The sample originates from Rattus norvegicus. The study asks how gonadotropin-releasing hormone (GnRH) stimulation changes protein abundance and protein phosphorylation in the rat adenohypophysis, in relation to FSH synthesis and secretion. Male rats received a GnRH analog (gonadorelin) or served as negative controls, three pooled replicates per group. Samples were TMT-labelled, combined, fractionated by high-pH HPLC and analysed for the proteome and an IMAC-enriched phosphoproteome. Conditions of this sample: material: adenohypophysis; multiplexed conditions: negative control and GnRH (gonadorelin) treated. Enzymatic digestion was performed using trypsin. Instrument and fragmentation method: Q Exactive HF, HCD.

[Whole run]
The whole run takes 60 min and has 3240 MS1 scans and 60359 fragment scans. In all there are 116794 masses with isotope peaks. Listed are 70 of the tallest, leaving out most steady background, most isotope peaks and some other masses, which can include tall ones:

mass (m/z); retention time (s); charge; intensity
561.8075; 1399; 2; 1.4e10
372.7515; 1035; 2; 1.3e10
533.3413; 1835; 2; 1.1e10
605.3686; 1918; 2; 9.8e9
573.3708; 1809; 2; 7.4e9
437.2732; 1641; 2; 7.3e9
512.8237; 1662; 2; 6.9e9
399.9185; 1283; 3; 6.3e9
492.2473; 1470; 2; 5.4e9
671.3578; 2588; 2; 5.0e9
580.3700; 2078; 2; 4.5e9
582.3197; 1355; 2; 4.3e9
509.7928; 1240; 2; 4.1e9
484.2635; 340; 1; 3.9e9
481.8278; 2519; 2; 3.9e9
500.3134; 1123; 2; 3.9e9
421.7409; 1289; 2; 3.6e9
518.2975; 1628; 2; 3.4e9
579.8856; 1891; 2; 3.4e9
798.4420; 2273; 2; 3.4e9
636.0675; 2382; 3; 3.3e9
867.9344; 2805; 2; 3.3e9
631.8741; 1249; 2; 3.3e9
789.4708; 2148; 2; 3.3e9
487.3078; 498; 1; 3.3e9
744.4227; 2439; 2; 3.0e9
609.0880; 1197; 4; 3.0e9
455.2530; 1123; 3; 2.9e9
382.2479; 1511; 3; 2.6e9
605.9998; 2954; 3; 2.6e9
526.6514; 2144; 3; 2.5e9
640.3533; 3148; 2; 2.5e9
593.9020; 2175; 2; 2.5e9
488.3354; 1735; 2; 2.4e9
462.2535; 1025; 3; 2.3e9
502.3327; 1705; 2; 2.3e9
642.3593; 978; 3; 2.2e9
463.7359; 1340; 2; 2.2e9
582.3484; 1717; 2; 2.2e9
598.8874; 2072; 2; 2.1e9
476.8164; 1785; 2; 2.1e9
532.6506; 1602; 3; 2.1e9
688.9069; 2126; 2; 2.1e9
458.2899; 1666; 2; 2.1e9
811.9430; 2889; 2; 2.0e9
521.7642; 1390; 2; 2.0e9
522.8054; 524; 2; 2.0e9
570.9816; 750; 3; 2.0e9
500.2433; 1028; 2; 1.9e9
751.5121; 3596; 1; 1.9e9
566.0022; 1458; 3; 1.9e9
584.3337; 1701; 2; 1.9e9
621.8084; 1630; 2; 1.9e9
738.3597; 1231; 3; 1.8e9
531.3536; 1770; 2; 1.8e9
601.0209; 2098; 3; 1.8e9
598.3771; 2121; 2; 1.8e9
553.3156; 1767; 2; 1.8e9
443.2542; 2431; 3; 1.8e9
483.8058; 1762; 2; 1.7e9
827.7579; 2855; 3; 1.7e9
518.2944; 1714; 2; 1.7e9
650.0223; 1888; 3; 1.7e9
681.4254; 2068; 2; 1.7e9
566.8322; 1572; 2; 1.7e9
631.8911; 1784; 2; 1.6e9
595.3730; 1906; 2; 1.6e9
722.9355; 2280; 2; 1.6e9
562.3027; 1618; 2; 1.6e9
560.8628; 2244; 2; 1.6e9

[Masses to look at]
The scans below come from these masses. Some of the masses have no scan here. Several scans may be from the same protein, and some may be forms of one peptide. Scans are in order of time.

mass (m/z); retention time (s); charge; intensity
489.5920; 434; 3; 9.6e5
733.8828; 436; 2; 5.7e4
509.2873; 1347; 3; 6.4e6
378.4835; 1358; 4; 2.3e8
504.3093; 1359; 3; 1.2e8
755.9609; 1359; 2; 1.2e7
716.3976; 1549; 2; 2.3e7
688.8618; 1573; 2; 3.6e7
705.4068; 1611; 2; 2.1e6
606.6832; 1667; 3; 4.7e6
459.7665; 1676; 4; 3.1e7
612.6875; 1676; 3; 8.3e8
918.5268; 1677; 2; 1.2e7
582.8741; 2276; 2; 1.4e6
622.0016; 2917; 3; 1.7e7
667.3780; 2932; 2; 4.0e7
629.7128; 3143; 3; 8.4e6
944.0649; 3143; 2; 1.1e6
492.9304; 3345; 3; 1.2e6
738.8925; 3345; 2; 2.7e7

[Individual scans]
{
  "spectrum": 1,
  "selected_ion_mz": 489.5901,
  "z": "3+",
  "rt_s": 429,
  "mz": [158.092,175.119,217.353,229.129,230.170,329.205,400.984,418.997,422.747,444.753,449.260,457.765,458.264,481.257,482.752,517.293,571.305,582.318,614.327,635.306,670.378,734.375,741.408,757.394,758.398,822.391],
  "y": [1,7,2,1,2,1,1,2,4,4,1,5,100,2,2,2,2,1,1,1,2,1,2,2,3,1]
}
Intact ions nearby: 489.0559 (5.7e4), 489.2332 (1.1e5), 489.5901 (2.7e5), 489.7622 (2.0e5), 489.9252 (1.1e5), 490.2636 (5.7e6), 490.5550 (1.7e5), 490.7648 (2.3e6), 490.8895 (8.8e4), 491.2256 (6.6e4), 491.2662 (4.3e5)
Ranked matches:
  (tmt)-HTNPSSPSPGTR | very likely, 90%
Protein: Transforming growth factor, beta receptor associated protein 1 (Tgfbrap1, A0A0G2JV19)
Ions assigned: 175.119 is y1 | 230.170 is whole tag | 614.327 is y6 | 158.092 is y1-NH3 | 582.318 is b3

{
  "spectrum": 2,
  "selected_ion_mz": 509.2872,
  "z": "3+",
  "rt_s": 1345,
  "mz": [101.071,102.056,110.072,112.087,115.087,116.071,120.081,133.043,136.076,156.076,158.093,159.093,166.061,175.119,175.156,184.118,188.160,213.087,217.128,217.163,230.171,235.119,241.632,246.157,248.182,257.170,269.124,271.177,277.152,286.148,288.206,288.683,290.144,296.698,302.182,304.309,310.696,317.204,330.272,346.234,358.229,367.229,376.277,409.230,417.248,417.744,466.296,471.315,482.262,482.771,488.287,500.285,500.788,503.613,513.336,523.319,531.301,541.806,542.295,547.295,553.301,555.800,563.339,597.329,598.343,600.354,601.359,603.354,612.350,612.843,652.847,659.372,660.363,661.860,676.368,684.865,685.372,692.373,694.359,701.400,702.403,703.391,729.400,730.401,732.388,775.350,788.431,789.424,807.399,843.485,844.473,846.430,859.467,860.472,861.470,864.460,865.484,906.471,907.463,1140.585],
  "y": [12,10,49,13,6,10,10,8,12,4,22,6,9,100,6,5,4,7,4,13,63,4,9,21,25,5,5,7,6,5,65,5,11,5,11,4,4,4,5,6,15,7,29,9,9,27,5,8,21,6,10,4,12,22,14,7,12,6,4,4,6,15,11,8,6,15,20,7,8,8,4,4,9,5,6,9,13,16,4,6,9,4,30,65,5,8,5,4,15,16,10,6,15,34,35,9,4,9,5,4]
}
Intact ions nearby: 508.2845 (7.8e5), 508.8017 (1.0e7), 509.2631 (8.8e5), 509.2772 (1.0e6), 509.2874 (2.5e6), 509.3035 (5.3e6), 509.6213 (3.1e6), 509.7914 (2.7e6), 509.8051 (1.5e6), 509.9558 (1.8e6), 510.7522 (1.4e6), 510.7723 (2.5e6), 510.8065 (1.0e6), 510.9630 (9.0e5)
Ranked matches:
  (tmt)-RPHVDEFLQR | near certain, 99%
Protein: protein-serine/threonine phosphatase (Ctdspl, M0R4W4)
Ions assigned: 175.119 is y1 | 230.171 is whole tag | 110.072 is immonium H | 417.744 is b5 2+ | 158.093 is y1-NH3 | 503.613 is precursor-NH3 3+ | 482.262 is b6 2+ | 692.373 is y5 | 555.800 is b7 2+ | 807.399 is y6 | 112.087 is immonium R-NH3 | 101.071 is immonium Q | 302.182 is b3-NH3 2+ | 102.056 is immonium E | 120.081 is immonium F | 409.230 is b5-NH3 2+ | 906.471 is y7 | 603.354 is b3-NH3 | 676.368 is b9 2+ | 286.148 is y2-NH3 | 466.296 is b2-NH3 | 310.696 is b3 2+ | 1140.585 is y9

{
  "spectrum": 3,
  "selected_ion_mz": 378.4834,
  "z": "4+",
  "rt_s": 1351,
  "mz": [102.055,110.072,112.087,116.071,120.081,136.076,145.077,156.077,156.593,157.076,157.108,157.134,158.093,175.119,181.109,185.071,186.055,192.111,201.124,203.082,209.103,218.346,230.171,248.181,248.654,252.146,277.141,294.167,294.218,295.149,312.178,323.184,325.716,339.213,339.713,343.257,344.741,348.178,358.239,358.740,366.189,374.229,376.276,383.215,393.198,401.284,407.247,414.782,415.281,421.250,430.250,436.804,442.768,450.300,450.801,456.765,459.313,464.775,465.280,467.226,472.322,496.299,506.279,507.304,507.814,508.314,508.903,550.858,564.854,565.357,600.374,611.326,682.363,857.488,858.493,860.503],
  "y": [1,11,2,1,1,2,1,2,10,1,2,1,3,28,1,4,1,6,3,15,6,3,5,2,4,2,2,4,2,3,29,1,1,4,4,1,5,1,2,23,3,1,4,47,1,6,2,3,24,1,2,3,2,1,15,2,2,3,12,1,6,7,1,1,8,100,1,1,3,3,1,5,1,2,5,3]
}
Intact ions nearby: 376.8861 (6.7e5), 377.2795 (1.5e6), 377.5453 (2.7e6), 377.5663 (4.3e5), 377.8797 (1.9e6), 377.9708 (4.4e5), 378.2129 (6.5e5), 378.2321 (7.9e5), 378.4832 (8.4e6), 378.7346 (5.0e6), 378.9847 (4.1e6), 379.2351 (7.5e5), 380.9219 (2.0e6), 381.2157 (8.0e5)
Ranked matches:
  (tmt)-K(tmt)ELADIAHR | near certain, 99%
Protein: Fructose-bisphosphate aldolase A (Aldoa, P05065)
Ions assigned: 508.314 is b5 2+ | 383.215 is y3 | 312.178 is y2 | 175.119 is y1 | 415.281 is b3 2+ | 358.740 is b2 2+ | 450.801 is b4 2+ | 110.072 is immonium H | 156.593 is y2 2+ | 496.299 is y4 | 192.111 is y3 2+ | 209.103 is int AH | 611.326 is y5 | 230.171 is whole tag | 294.167 is y2-H2O | 248.654 is y4 2+ | 366.189 is y3-NH3 | 565.357 is b6 2+ iso1 | 564.854 is b6 2+ | 158.093 is y1-NH3 | 295.149 is y2-NH3 | 294.218 is b1 2+ | 112.087 is immonium R-NH3 | 157.108 is y1-H2O | 682.363 is y6 | 600.374 is b7 2+ | 374.229 is precursor-NH3 4+ | 181.109 is int AH-CO | 102.055 is immonium E

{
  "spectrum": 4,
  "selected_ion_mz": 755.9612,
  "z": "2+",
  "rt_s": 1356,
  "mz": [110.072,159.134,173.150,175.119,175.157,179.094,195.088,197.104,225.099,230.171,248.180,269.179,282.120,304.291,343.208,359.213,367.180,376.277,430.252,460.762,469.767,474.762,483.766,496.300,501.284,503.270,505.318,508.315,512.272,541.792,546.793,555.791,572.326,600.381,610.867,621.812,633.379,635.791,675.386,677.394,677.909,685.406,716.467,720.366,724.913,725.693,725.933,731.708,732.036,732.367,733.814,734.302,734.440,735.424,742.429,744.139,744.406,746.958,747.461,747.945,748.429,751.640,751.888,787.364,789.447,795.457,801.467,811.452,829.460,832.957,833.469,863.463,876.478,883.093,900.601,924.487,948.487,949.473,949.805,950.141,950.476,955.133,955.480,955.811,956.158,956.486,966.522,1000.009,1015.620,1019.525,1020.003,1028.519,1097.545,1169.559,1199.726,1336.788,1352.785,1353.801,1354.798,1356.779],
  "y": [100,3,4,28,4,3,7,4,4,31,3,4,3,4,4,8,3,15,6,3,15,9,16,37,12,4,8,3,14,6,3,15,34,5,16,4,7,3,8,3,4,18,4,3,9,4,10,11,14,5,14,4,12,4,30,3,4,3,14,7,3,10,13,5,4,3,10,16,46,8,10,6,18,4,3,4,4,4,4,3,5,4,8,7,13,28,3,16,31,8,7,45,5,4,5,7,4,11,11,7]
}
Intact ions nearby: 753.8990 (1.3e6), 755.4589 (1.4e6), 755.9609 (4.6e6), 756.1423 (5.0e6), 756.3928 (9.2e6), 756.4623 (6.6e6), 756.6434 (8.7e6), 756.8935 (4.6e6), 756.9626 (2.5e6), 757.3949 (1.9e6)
The same neutral mass as scan 3, in a different charge state and at about the same time. Shared peaks include scan 3's b5 2+, b7 2+, y1 and y4.
Ranked matches:
  (tmt)-K(tmt)ELADIAHR | near certain, 98%
Protein: Fructose-bisphosphate aldolase A (Aldoa, P05065)
Ions assigned: 110.072 is immonium H | 496.300 is y4 | 1015.620 is b5 | 230.171 is whole tag | 175.119 is y1 | 1336.788 is b8 | 600.381 is b7 2+ | 1199.726 is b7 | 924.487 is y8 | 716.467 is b2 | 746.958 is precursor-H2O 2+ | 508.315 is b5 2+ | 795.457 is y7 | 900.601 is b4
Looks chimeric with: (tmt)-EAAALGSHGSC(cam)SSEVEK(tmt)ETQEK(tmt) (4+), giving 376.277 is y1 | 430.252 is b2 | 501.284 is b3 | 505.318 is y2 | 572.326 is b4 | 633.379 is y3 | 685.406 is b5 | 742.429 is b6 | 829.460 is b7 | 863.463 is y5 | 966.522 is b8

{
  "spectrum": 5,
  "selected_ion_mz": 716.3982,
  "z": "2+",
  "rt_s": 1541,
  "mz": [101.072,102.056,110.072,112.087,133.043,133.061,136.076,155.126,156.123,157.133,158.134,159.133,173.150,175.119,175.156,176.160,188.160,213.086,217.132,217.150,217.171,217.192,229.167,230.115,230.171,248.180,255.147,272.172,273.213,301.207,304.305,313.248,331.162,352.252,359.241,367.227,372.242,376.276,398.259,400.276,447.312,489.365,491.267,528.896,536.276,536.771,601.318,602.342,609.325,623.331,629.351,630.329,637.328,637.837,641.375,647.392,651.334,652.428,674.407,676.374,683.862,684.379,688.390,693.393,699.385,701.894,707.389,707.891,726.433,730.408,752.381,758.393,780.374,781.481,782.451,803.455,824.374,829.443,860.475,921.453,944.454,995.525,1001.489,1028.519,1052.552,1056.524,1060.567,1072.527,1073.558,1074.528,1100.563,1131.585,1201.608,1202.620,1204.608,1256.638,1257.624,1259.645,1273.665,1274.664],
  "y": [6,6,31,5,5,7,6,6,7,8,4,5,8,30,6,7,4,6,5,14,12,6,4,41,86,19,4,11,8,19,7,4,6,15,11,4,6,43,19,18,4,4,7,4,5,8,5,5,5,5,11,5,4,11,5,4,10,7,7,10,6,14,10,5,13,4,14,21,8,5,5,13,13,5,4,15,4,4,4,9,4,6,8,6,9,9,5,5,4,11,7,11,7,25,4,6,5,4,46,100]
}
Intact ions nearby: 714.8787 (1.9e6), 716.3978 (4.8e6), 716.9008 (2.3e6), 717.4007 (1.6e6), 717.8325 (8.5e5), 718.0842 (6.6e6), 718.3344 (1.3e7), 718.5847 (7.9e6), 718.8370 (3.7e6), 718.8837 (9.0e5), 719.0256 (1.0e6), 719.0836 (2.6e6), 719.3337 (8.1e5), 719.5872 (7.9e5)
Ranked matches:
  (tmt)-AAQEEYIK(tmt) plus a sodium ion in place of a proton (+21.982 Da), site not determined | very likely, 90%
Protein: Fructose-bisphosphate aldolase A (Aldoa, P05065)
Ions assigned: 230.171 is whole tag | 376.276 is y1 | 707.891 is precursor-NH3 2+ | 301.207 is b1 | 803.455 is y4 | 707.389 is precursor-H2O 2+ | 780.374 is b5 | 629.351 is b4 | 1131.585 is y7 | 1056.524 is b7 | 273.213 is a1 | 652.428 is y3 | 101.072 is immonium Q | 372.242 is b2 | 136.076 is immonium Y | 102.056 is immonium E | 752.381 is a5 | 1060.567 is y6 | 489.365 is y2

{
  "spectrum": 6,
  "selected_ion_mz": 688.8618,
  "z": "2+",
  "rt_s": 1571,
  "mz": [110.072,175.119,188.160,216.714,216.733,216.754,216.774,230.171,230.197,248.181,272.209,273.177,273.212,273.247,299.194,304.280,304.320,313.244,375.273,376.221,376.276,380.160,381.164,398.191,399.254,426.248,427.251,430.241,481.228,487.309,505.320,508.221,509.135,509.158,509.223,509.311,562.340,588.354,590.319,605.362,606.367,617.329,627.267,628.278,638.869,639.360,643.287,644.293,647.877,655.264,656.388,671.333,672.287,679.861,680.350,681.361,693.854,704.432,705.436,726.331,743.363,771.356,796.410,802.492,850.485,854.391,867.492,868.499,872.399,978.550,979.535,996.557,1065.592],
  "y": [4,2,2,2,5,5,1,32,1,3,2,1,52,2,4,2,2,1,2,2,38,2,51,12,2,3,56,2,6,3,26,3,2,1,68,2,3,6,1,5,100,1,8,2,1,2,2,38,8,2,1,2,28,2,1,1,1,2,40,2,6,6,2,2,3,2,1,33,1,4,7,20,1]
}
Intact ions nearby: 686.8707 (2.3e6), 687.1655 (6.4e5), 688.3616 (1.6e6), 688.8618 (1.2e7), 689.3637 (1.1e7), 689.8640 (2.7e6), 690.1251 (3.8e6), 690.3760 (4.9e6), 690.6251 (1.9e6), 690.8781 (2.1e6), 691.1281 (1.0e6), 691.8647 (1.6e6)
Ranked matches:
  (tmt)-C(triox)QYVTEK(tmt) | very likely, 90%
Protein: Fructose-bisphosphate aldolase A (Aldoa, P05065)
Ions assigned: 606.367 is y3 | 509.223 is b2 | 381.164 is b1 | 705.436 is y4 | 644.293 is a3 | 376.276 is y1 | 868.499 is y5 | 230.171 is whole tag | 672.287 is b3 | 505.320 is y2 | 996.557 is y6 | 979.535 is y6-NH3 | 743.363 is a4 | 588.354 is y3-H2O | 481.228 is a2 | 771.356 is b4 | 978.550 is y6-H2O | 487.309 is y2-H2O | 850.485 is y5-H2O | 854.391 is b5-H2O | 655.264 is b3-NH3 | 679.861 is precursor-H2O 2+ | 680.350 is precursor-NH3 2+ | 872.399 is b5

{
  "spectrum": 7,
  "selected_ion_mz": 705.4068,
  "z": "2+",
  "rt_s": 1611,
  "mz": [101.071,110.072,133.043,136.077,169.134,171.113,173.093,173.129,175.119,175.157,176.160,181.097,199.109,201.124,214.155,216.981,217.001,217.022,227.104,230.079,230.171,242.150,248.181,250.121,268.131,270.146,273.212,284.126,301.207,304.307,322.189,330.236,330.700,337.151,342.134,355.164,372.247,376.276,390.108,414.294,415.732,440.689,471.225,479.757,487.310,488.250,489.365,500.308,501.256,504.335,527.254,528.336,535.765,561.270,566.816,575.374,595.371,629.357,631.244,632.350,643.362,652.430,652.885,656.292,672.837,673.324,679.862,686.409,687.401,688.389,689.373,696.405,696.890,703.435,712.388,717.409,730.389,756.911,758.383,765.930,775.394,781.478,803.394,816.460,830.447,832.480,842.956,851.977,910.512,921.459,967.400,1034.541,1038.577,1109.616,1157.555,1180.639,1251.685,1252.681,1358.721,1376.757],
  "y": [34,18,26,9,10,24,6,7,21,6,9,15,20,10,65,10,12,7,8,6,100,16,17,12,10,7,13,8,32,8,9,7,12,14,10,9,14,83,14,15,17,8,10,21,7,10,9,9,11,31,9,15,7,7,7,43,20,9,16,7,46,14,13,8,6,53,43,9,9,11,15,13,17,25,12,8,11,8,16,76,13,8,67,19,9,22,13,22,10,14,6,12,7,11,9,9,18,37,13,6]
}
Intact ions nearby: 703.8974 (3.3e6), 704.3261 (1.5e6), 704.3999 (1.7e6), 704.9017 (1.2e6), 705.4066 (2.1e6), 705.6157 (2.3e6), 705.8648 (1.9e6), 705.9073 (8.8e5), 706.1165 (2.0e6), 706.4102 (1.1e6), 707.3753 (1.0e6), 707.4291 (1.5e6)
Relative to scan 5, the neutral mass is about 21.98 Da lighter. Shared peaks include that scan's b1, b2, b4, y1, y2 and y3. Moved by the same mass: that scan's b5 to 758.383, b7 to 1034.541, y4 to 781.478, y6 to 1038.577, y7 to 1109.616.
Ranked matches:
  (tmt)-AAQEEYIK(tmt) | near certain, 99%
Protein: Fructose-bisphosphate aldolase A (Aldoa, P05065)
Ions assigned: 230.171 is whole tag | 376.276 is y1 | 101.071 is immonium Q | 301.207 is b1 | 696.890 is precursor-NH3 2+ | 758.383 is b5 | 921.459 is b6 | 372.247 is b2 | 652.430 is y3 | 273.212 is a1 | 696.405 is precursor-H2O 2+ | 1034.541 is b7 | 1109.616 is y7 | 910.512 is y5 | 500.308 is b3 | 629.357 is b4 | 136.077 is immonium Y | 489.365 is y2 | 781.478 is y4 | 1038.577 is y6

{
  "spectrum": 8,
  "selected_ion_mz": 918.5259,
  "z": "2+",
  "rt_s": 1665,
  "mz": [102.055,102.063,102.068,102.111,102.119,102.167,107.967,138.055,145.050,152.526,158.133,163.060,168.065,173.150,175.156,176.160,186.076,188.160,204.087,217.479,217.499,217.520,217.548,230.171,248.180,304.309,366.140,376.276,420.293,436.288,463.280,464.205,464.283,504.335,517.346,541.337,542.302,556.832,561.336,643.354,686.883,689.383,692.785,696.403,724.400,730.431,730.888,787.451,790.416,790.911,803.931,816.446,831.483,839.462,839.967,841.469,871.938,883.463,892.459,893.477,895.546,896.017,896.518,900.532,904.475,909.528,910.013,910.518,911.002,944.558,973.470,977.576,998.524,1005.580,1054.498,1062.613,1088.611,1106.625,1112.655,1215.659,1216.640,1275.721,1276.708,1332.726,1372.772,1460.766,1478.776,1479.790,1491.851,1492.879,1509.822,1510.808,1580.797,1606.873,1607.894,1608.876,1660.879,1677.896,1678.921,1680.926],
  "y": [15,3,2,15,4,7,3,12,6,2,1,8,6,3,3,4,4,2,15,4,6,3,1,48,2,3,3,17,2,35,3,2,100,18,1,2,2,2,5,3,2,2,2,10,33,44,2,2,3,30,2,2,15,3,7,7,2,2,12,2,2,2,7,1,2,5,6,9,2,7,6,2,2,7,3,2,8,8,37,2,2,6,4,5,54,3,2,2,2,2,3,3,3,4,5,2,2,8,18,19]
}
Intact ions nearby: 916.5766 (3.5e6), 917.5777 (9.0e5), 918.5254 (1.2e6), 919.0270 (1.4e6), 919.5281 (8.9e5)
Ranked matches:
  (tmt)-PHPYPALTPEQK(tmt) | near certain, 99%
Protein: Fructose-bisphosphate aldolase A (Aldoa, P05065)
Ions assigned: 464.283 is b2 | 1372.772 is y10 | 230.171 is whole tag | 730.431 is y4 | 1112.655 is y8 | 436.288 is a2 | 724.400 is b4 | 504.335 is y2 | 376.276 is y1 | 831.483 is y5 | 102.055 is immonium E | 696.403 is a4 | 910.518 is precursor-NH3 2+ iso1 | 1106.625 is b8 | 1088.611 is b8-H2O | 1005.580 is b7 | 944.558 is y6 | 910.013 is precursor-NH3 2+ | 1275.721 is y9 | 909.528 is precursor-H2O 2+ | 1332.726 is b10 | 561.336 is b3 | 1460.766 is b11 | 1509.822 is y11 | 977.576 is a7 | 730.888 is b11 2+ | 556.832 is y8 2+ | 686.883 is y10 2+ | 542.302 is int PYPAL

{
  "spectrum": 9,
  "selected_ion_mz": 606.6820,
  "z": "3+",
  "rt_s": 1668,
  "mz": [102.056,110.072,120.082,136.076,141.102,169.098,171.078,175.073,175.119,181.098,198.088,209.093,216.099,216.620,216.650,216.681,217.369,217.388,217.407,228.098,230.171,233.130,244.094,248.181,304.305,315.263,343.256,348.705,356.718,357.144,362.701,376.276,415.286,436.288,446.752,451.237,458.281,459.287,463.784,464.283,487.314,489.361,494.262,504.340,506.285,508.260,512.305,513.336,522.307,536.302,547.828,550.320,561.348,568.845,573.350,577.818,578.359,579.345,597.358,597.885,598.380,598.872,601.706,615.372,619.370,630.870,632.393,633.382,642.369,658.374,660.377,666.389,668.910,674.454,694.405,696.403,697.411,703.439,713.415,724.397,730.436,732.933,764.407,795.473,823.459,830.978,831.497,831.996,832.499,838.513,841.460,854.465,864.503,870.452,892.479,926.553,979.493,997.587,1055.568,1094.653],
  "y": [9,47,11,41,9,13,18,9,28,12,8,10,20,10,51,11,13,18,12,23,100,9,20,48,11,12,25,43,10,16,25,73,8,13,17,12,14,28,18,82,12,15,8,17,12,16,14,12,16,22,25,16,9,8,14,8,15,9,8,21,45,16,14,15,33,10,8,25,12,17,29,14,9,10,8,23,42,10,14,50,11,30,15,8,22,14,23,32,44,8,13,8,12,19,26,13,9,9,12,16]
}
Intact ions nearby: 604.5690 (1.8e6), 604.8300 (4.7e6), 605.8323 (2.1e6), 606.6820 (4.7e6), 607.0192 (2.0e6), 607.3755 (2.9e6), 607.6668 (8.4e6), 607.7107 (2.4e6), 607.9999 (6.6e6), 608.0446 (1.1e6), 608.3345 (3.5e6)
Compared with scan 8, this peptide measures about 18.01 Da lighter. Recurring here: scan 8's b2, b4, y1, y2 and y4. Moved by the same mass, divided by the ion's charge: that scan's y6 to 926.553, y8 to 1094.653, y8 2+ to 547.828.
Ranked matches:
  (tmt)-PHPYPALT(-h2o)PEQK(tmt) | toss-up, 55%
  (tmt)-PHPYPALTPE(-h2o)QK(tmt) | long shot, 35%
Protein: Fructose-bisphosphate aldolase A (Aldoa, P05065)
Ions assigned, assuming the first: 230.171 is whole tag | 464.283 is b2 | 376.276 is y1 | 724.397 is b4 | 110.072 is immonium H | 136.076 is immonium Y | 892.479 is b6 | 362.701 is b4 2+ | 633.382 is y3 | 547.828 is y8 2+ | 696.403 is a4 | 463.784 is y6 2+ | 446.752 is b6 2+ | 504.340 is y2 | 1094.653 is y8 | 615.372 is y3-H2O | 713.415 is y4-NH3 | 926.553 is y6 | 436.288 is a2 | 487.314 is y2-NH3 | 864.503 is a6 | 730.436 is y4 | 356.718 is y4-H2O 2+ | 102.056 is immonium E | 997.587 is y7

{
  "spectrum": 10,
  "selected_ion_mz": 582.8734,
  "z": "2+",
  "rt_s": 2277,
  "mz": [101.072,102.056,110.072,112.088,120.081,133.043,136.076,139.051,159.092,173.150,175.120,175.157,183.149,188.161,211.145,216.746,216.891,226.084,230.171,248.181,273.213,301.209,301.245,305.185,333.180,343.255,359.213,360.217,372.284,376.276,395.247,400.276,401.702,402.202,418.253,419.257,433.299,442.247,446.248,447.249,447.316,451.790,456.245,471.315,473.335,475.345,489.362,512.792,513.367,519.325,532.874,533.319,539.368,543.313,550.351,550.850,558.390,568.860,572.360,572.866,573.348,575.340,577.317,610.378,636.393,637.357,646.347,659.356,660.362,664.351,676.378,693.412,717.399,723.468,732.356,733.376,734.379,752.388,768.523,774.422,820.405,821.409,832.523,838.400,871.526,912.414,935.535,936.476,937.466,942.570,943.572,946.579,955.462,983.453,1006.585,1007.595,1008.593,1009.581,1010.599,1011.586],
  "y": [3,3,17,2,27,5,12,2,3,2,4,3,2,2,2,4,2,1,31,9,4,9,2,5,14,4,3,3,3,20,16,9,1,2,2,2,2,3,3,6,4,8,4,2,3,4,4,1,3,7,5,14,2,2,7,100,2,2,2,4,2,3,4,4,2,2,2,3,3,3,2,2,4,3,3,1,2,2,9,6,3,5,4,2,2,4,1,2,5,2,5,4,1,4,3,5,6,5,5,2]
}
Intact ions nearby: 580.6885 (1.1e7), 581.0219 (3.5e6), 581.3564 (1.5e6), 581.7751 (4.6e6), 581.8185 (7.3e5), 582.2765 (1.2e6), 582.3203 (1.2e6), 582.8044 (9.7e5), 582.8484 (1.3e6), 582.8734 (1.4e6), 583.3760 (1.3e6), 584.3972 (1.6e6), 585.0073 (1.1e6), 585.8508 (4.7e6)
Ranked matches: no peptide assigned

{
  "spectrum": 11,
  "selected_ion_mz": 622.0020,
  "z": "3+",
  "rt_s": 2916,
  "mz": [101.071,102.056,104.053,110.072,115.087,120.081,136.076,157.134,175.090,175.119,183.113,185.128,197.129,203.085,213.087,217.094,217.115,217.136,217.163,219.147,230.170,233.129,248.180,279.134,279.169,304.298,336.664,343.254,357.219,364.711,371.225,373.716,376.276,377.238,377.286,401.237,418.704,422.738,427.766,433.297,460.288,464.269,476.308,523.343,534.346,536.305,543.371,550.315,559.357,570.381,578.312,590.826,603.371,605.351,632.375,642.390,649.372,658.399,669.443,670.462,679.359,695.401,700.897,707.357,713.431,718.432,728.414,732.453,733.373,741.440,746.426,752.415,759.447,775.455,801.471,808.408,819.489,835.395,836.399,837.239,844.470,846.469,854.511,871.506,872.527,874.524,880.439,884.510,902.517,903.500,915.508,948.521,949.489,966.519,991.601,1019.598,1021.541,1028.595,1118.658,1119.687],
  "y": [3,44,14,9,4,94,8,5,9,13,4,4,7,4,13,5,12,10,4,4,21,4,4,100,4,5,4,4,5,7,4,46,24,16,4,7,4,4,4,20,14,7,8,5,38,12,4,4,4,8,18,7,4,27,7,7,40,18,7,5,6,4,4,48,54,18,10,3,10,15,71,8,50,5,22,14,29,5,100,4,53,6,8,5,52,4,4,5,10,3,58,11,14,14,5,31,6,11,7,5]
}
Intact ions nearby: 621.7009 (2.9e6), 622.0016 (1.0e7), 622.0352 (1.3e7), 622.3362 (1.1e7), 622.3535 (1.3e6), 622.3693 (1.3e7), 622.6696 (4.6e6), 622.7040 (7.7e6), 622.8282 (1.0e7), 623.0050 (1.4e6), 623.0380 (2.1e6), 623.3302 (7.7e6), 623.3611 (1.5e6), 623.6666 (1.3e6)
Ranked matches:
  (tmt)-FSNEEIAMAT(-h2o)VTALR | very likely, 90%
Protein: Fructose-bisphosphate aldolase A (Aldoa, P05065)
Ions assigned: 836.399 is b5 | 120.081 is immonium F | 915.508 is y9 | 713.431 is y7 | 844.470 is y8 | 707.357 is b4 | 102.056 is immonium E | 230.170 is whole tag | 578.312 is b3 | 377.238 is b1 | 808.408 is a5 | 460.288 is y4 | 104.053 is immonium M | 949.489 is b6 | 175.119 is y1 | 1028.595 is y10 | 642.390 is y6 | 464.269 is b2 | 679.359 is a4 | 357.219 is y7 2+ | 422.738 is y8 2+ | 559.357 is y5 | 550.315 is a3

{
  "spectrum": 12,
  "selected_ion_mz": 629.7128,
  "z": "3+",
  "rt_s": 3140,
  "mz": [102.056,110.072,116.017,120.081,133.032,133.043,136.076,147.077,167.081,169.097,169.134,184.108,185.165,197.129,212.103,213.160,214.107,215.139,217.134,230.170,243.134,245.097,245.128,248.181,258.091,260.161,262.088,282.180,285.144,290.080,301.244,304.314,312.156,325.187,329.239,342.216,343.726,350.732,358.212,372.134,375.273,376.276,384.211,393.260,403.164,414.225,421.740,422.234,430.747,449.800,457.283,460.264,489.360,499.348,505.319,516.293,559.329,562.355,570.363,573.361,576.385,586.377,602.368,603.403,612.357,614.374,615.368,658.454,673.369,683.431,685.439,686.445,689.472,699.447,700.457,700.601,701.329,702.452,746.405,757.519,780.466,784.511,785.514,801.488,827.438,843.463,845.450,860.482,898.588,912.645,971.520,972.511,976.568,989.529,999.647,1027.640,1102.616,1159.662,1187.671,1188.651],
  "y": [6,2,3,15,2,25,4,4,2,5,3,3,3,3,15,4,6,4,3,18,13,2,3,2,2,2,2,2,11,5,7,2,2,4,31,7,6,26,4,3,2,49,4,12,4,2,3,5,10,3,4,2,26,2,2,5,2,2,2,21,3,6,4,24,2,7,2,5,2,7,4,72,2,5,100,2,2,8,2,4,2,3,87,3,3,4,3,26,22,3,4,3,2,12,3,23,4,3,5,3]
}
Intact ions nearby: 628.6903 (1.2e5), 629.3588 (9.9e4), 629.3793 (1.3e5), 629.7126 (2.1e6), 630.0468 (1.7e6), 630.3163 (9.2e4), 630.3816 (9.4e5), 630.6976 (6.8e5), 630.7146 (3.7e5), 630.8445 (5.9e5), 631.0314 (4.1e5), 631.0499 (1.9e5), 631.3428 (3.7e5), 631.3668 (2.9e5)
Ranked matches:
  (tmt)-VPFLVLEC(cam)PNLK(tmt) | near certain, 99%
Protein: Oligosaccharyltransferase complex subunit OSTC (Ostc, B0K025)
Ions assigned: 700.457 is y4 | 785.514 is b5 | 686.445 is b4 | 376.276 is y1 | 329.239 is b1 | 860.482 is y5 | 489.360 is y2 | 350.732 is y4 2+ | 133.043 is immonium C(cam) | 603.403 is y3 | 1027.640 is b7 | 573.361 is b3 | 230.170 is whole tag | 212.103 is int PN | 120.081 is immonium F | 243.134 is int LE | 989.529 is y6 | 430.747 is y5 2+ | 301.244 is a1 | 342.216 is y4-NH3 2+ | 683.431 is y4-NH3 | 586.377 is y3-NH3 | 102.056 is immonium E | 658.454 is a4 | 1187.671 is b8 | 290.080 is int EC(cam) | 422.234 is y5-NH3 2+ | 325.187 is int PNL | 358.212 is int PFL | 213.160 is int LV | 843.463 is y5-NH3 | 215.139 is int LE-CO | 971.520 is y6-H2O | 1102.616 is y7 | 403.164 is int LEC(cam) | 457.283 is int PFLV | 757.519 is a5 | 184.108 is int PN-CO | 999.647 is a7 | 372.134 is int C(cam)PN | 245.128 is int PF | 185.165 is int LV-CO | 217.134 is int PF-CO | 972.511 is y6-NH3 | 570.363 is int PFLVL | 258.091 is int C(cam)P | 262.088 is int EC(cam)-CO

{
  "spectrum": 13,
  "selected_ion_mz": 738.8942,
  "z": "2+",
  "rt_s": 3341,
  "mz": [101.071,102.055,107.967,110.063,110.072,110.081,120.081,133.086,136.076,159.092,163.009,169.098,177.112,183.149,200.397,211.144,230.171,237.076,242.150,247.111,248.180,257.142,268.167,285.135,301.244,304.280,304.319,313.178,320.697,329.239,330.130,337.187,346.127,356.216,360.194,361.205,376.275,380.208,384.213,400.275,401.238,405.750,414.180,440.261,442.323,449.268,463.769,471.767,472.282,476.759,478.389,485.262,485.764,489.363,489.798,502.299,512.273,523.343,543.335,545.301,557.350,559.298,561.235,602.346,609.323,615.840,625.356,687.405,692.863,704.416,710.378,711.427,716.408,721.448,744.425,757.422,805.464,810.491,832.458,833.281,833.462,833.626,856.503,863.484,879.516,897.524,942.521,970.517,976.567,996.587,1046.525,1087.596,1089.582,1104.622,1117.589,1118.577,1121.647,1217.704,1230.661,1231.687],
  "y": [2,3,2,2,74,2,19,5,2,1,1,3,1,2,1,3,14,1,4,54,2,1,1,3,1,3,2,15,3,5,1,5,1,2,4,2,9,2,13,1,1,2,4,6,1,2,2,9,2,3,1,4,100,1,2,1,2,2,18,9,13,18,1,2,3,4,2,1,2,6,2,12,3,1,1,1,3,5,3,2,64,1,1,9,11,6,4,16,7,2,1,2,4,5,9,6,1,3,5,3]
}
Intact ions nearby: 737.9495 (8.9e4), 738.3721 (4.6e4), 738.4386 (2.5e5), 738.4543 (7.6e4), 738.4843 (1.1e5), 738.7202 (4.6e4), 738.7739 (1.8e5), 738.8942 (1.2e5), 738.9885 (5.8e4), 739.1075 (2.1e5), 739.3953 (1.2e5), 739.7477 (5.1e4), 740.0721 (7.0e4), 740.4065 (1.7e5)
Ranked matches:
  (tmt)-VLDFEHFLPM | near certain, 99%
Protein: Myosin light polypeptide 6 (Myl6, Q64119)
Ions assigned: 485.764 is b6 2+ | 110.072 is immonium H | 833.462 is b5 | 247.111 is y2 | 120.081 is immonium F | 559.298 is b7 2+ | 970.517 is b6 | 230.171 is whole tag | 557.350 is b3 | 1117.589 is b7 | 704.416 is b4 | 329.239 is b1 | 1230.661 is b8 | 360.194 is y3 | 942.521 is a6 | 615.840 is b8 2+ | 414.180 is int FEH | 211.144 is int LP | 102.055 is immonium E | 285.135 is int HF | 805.464 is a5 | 476.759 is b6-H2O 2+ | 183.149 is int LP-CO | 257.142 is int HF-CO | 301.244 is a1 | 442.323 is b2

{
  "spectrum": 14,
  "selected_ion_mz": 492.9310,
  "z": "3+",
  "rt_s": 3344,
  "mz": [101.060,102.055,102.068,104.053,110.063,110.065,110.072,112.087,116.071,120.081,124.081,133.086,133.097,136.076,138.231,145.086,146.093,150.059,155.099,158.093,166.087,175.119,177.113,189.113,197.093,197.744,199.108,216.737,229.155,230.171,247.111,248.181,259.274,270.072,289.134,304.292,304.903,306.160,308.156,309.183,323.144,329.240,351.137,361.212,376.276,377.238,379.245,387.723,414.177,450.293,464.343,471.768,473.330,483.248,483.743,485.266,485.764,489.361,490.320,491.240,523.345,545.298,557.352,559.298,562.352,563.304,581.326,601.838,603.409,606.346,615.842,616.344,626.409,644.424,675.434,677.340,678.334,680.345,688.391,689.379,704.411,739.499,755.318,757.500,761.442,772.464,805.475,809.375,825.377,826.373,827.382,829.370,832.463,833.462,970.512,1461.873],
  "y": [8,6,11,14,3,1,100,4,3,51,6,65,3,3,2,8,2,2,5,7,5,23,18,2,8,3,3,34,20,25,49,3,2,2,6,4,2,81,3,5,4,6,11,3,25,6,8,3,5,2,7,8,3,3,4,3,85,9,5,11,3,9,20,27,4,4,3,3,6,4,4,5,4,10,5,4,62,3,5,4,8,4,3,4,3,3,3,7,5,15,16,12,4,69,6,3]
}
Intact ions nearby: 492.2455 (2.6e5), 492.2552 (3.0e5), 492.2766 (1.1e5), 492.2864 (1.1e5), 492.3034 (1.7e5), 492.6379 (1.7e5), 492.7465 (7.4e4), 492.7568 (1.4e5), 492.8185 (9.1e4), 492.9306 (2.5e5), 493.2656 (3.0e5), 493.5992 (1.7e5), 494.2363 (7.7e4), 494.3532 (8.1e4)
Same neutral mass as scan 13, in a different charge state and at about the same time. Recurring here: that scan's b3, b4, b5, b6, b6 2+, b7 2+, b8 2+ and y2.
Ranked matches:
  (tmt)-VLDFEHFLPM | near certain, 99%
Protein: Myosin light polypeptide 6 (Myl6, Q64119)
Ions assigned: 110.072 is immonium H | 485.764 is b6 2+ | 833.462 is b5 | 120.081 is immonium F | 247.111 is y2 | 559.298 is b7 2+ | 230.171 is whole tag | 557.352 is b3 | 104.053 is immonium M | 704.411 is b4 | 329.240 is b1 | 970.512 is b6 | 102.055 is immonium E | 414.177 is int FEH | 616.344 is b8 2+ iso1 | 615.842 is b8 2+ | 150.059 is y1

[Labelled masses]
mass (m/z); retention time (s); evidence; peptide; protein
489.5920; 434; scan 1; (tmt)-HTNPSSPSPGTR; Tgfbrap1
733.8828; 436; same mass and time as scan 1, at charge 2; (tmt)-HTNPSSPSPGTR; Tgfbrap1
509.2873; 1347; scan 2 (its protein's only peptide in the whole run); (tmt)-RPHVDEFLQR; Ctdspl (rests on one peptide)
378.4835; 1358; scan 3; (tmt)-K(tmt)ELADIAHR; Aldoa
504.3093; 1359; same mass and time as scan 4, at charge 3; (tmt)-K(tmt)ELADIAHR; Aldoa
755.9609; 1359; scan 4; (tmt)-K(tmt)ELADIAHR; Aldoa
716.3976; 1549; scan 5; (tmt)-AAQEEYIK(tmt) with a sodium ion in place of a proton (+21.982 Da) (unlocalised); Aldoa
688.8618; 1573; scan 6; (tmt)-C(triox)QYVTEK(tmt); Aldoa
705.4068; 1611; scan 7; (tmt)-AAQEEYIK(tmt); Aldoa
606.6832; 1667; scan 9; (tmt)-PHPYPALT(-h2o)PEQK(tmt) (site uncertain); Aldoa
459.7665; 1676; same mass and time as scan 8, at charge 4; (tmt)-PHPYPALTPEQK(tmt); Aldoa
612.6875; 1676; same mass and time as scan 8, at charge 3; (tmt)-PHPYPALTPEQK(tmt); Aldoa
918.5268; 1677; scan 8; (tmt)-PHPYPALTPEQK(tmt); Aldoa
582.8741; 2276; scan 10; unassigned; -
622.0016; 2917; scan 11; (tmt)-FSNEEIAMAT(-h2o)VTALR; Aldoa
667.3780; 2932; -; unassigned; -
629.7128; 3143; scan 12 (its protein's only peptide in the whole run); (tmt)-VPFLVLEC(cam)PNLK(tmt); Ostc (rests on one peptide)
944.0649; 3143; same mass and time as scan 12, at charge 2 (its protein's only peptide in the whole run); (tmt)-VPFLVLEC(cam)PNLK(tmt); Ostc (rests on one peptide)
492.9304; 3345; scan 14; (tmt)-VLDFEHFLPM; Myl6
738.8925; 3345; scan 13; (tmt)-VLDFEHFLPM; Myl6

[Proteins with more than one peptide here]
- Scans 3, 4, 5, 6, 7, 8, 9 and 11: 5 peptides of Fructose-bisphosphate aldolase A (Aldoa, P05065). These scans cover residues 2-22, 202-208, 244-258 and 323-330 of its 364 residues.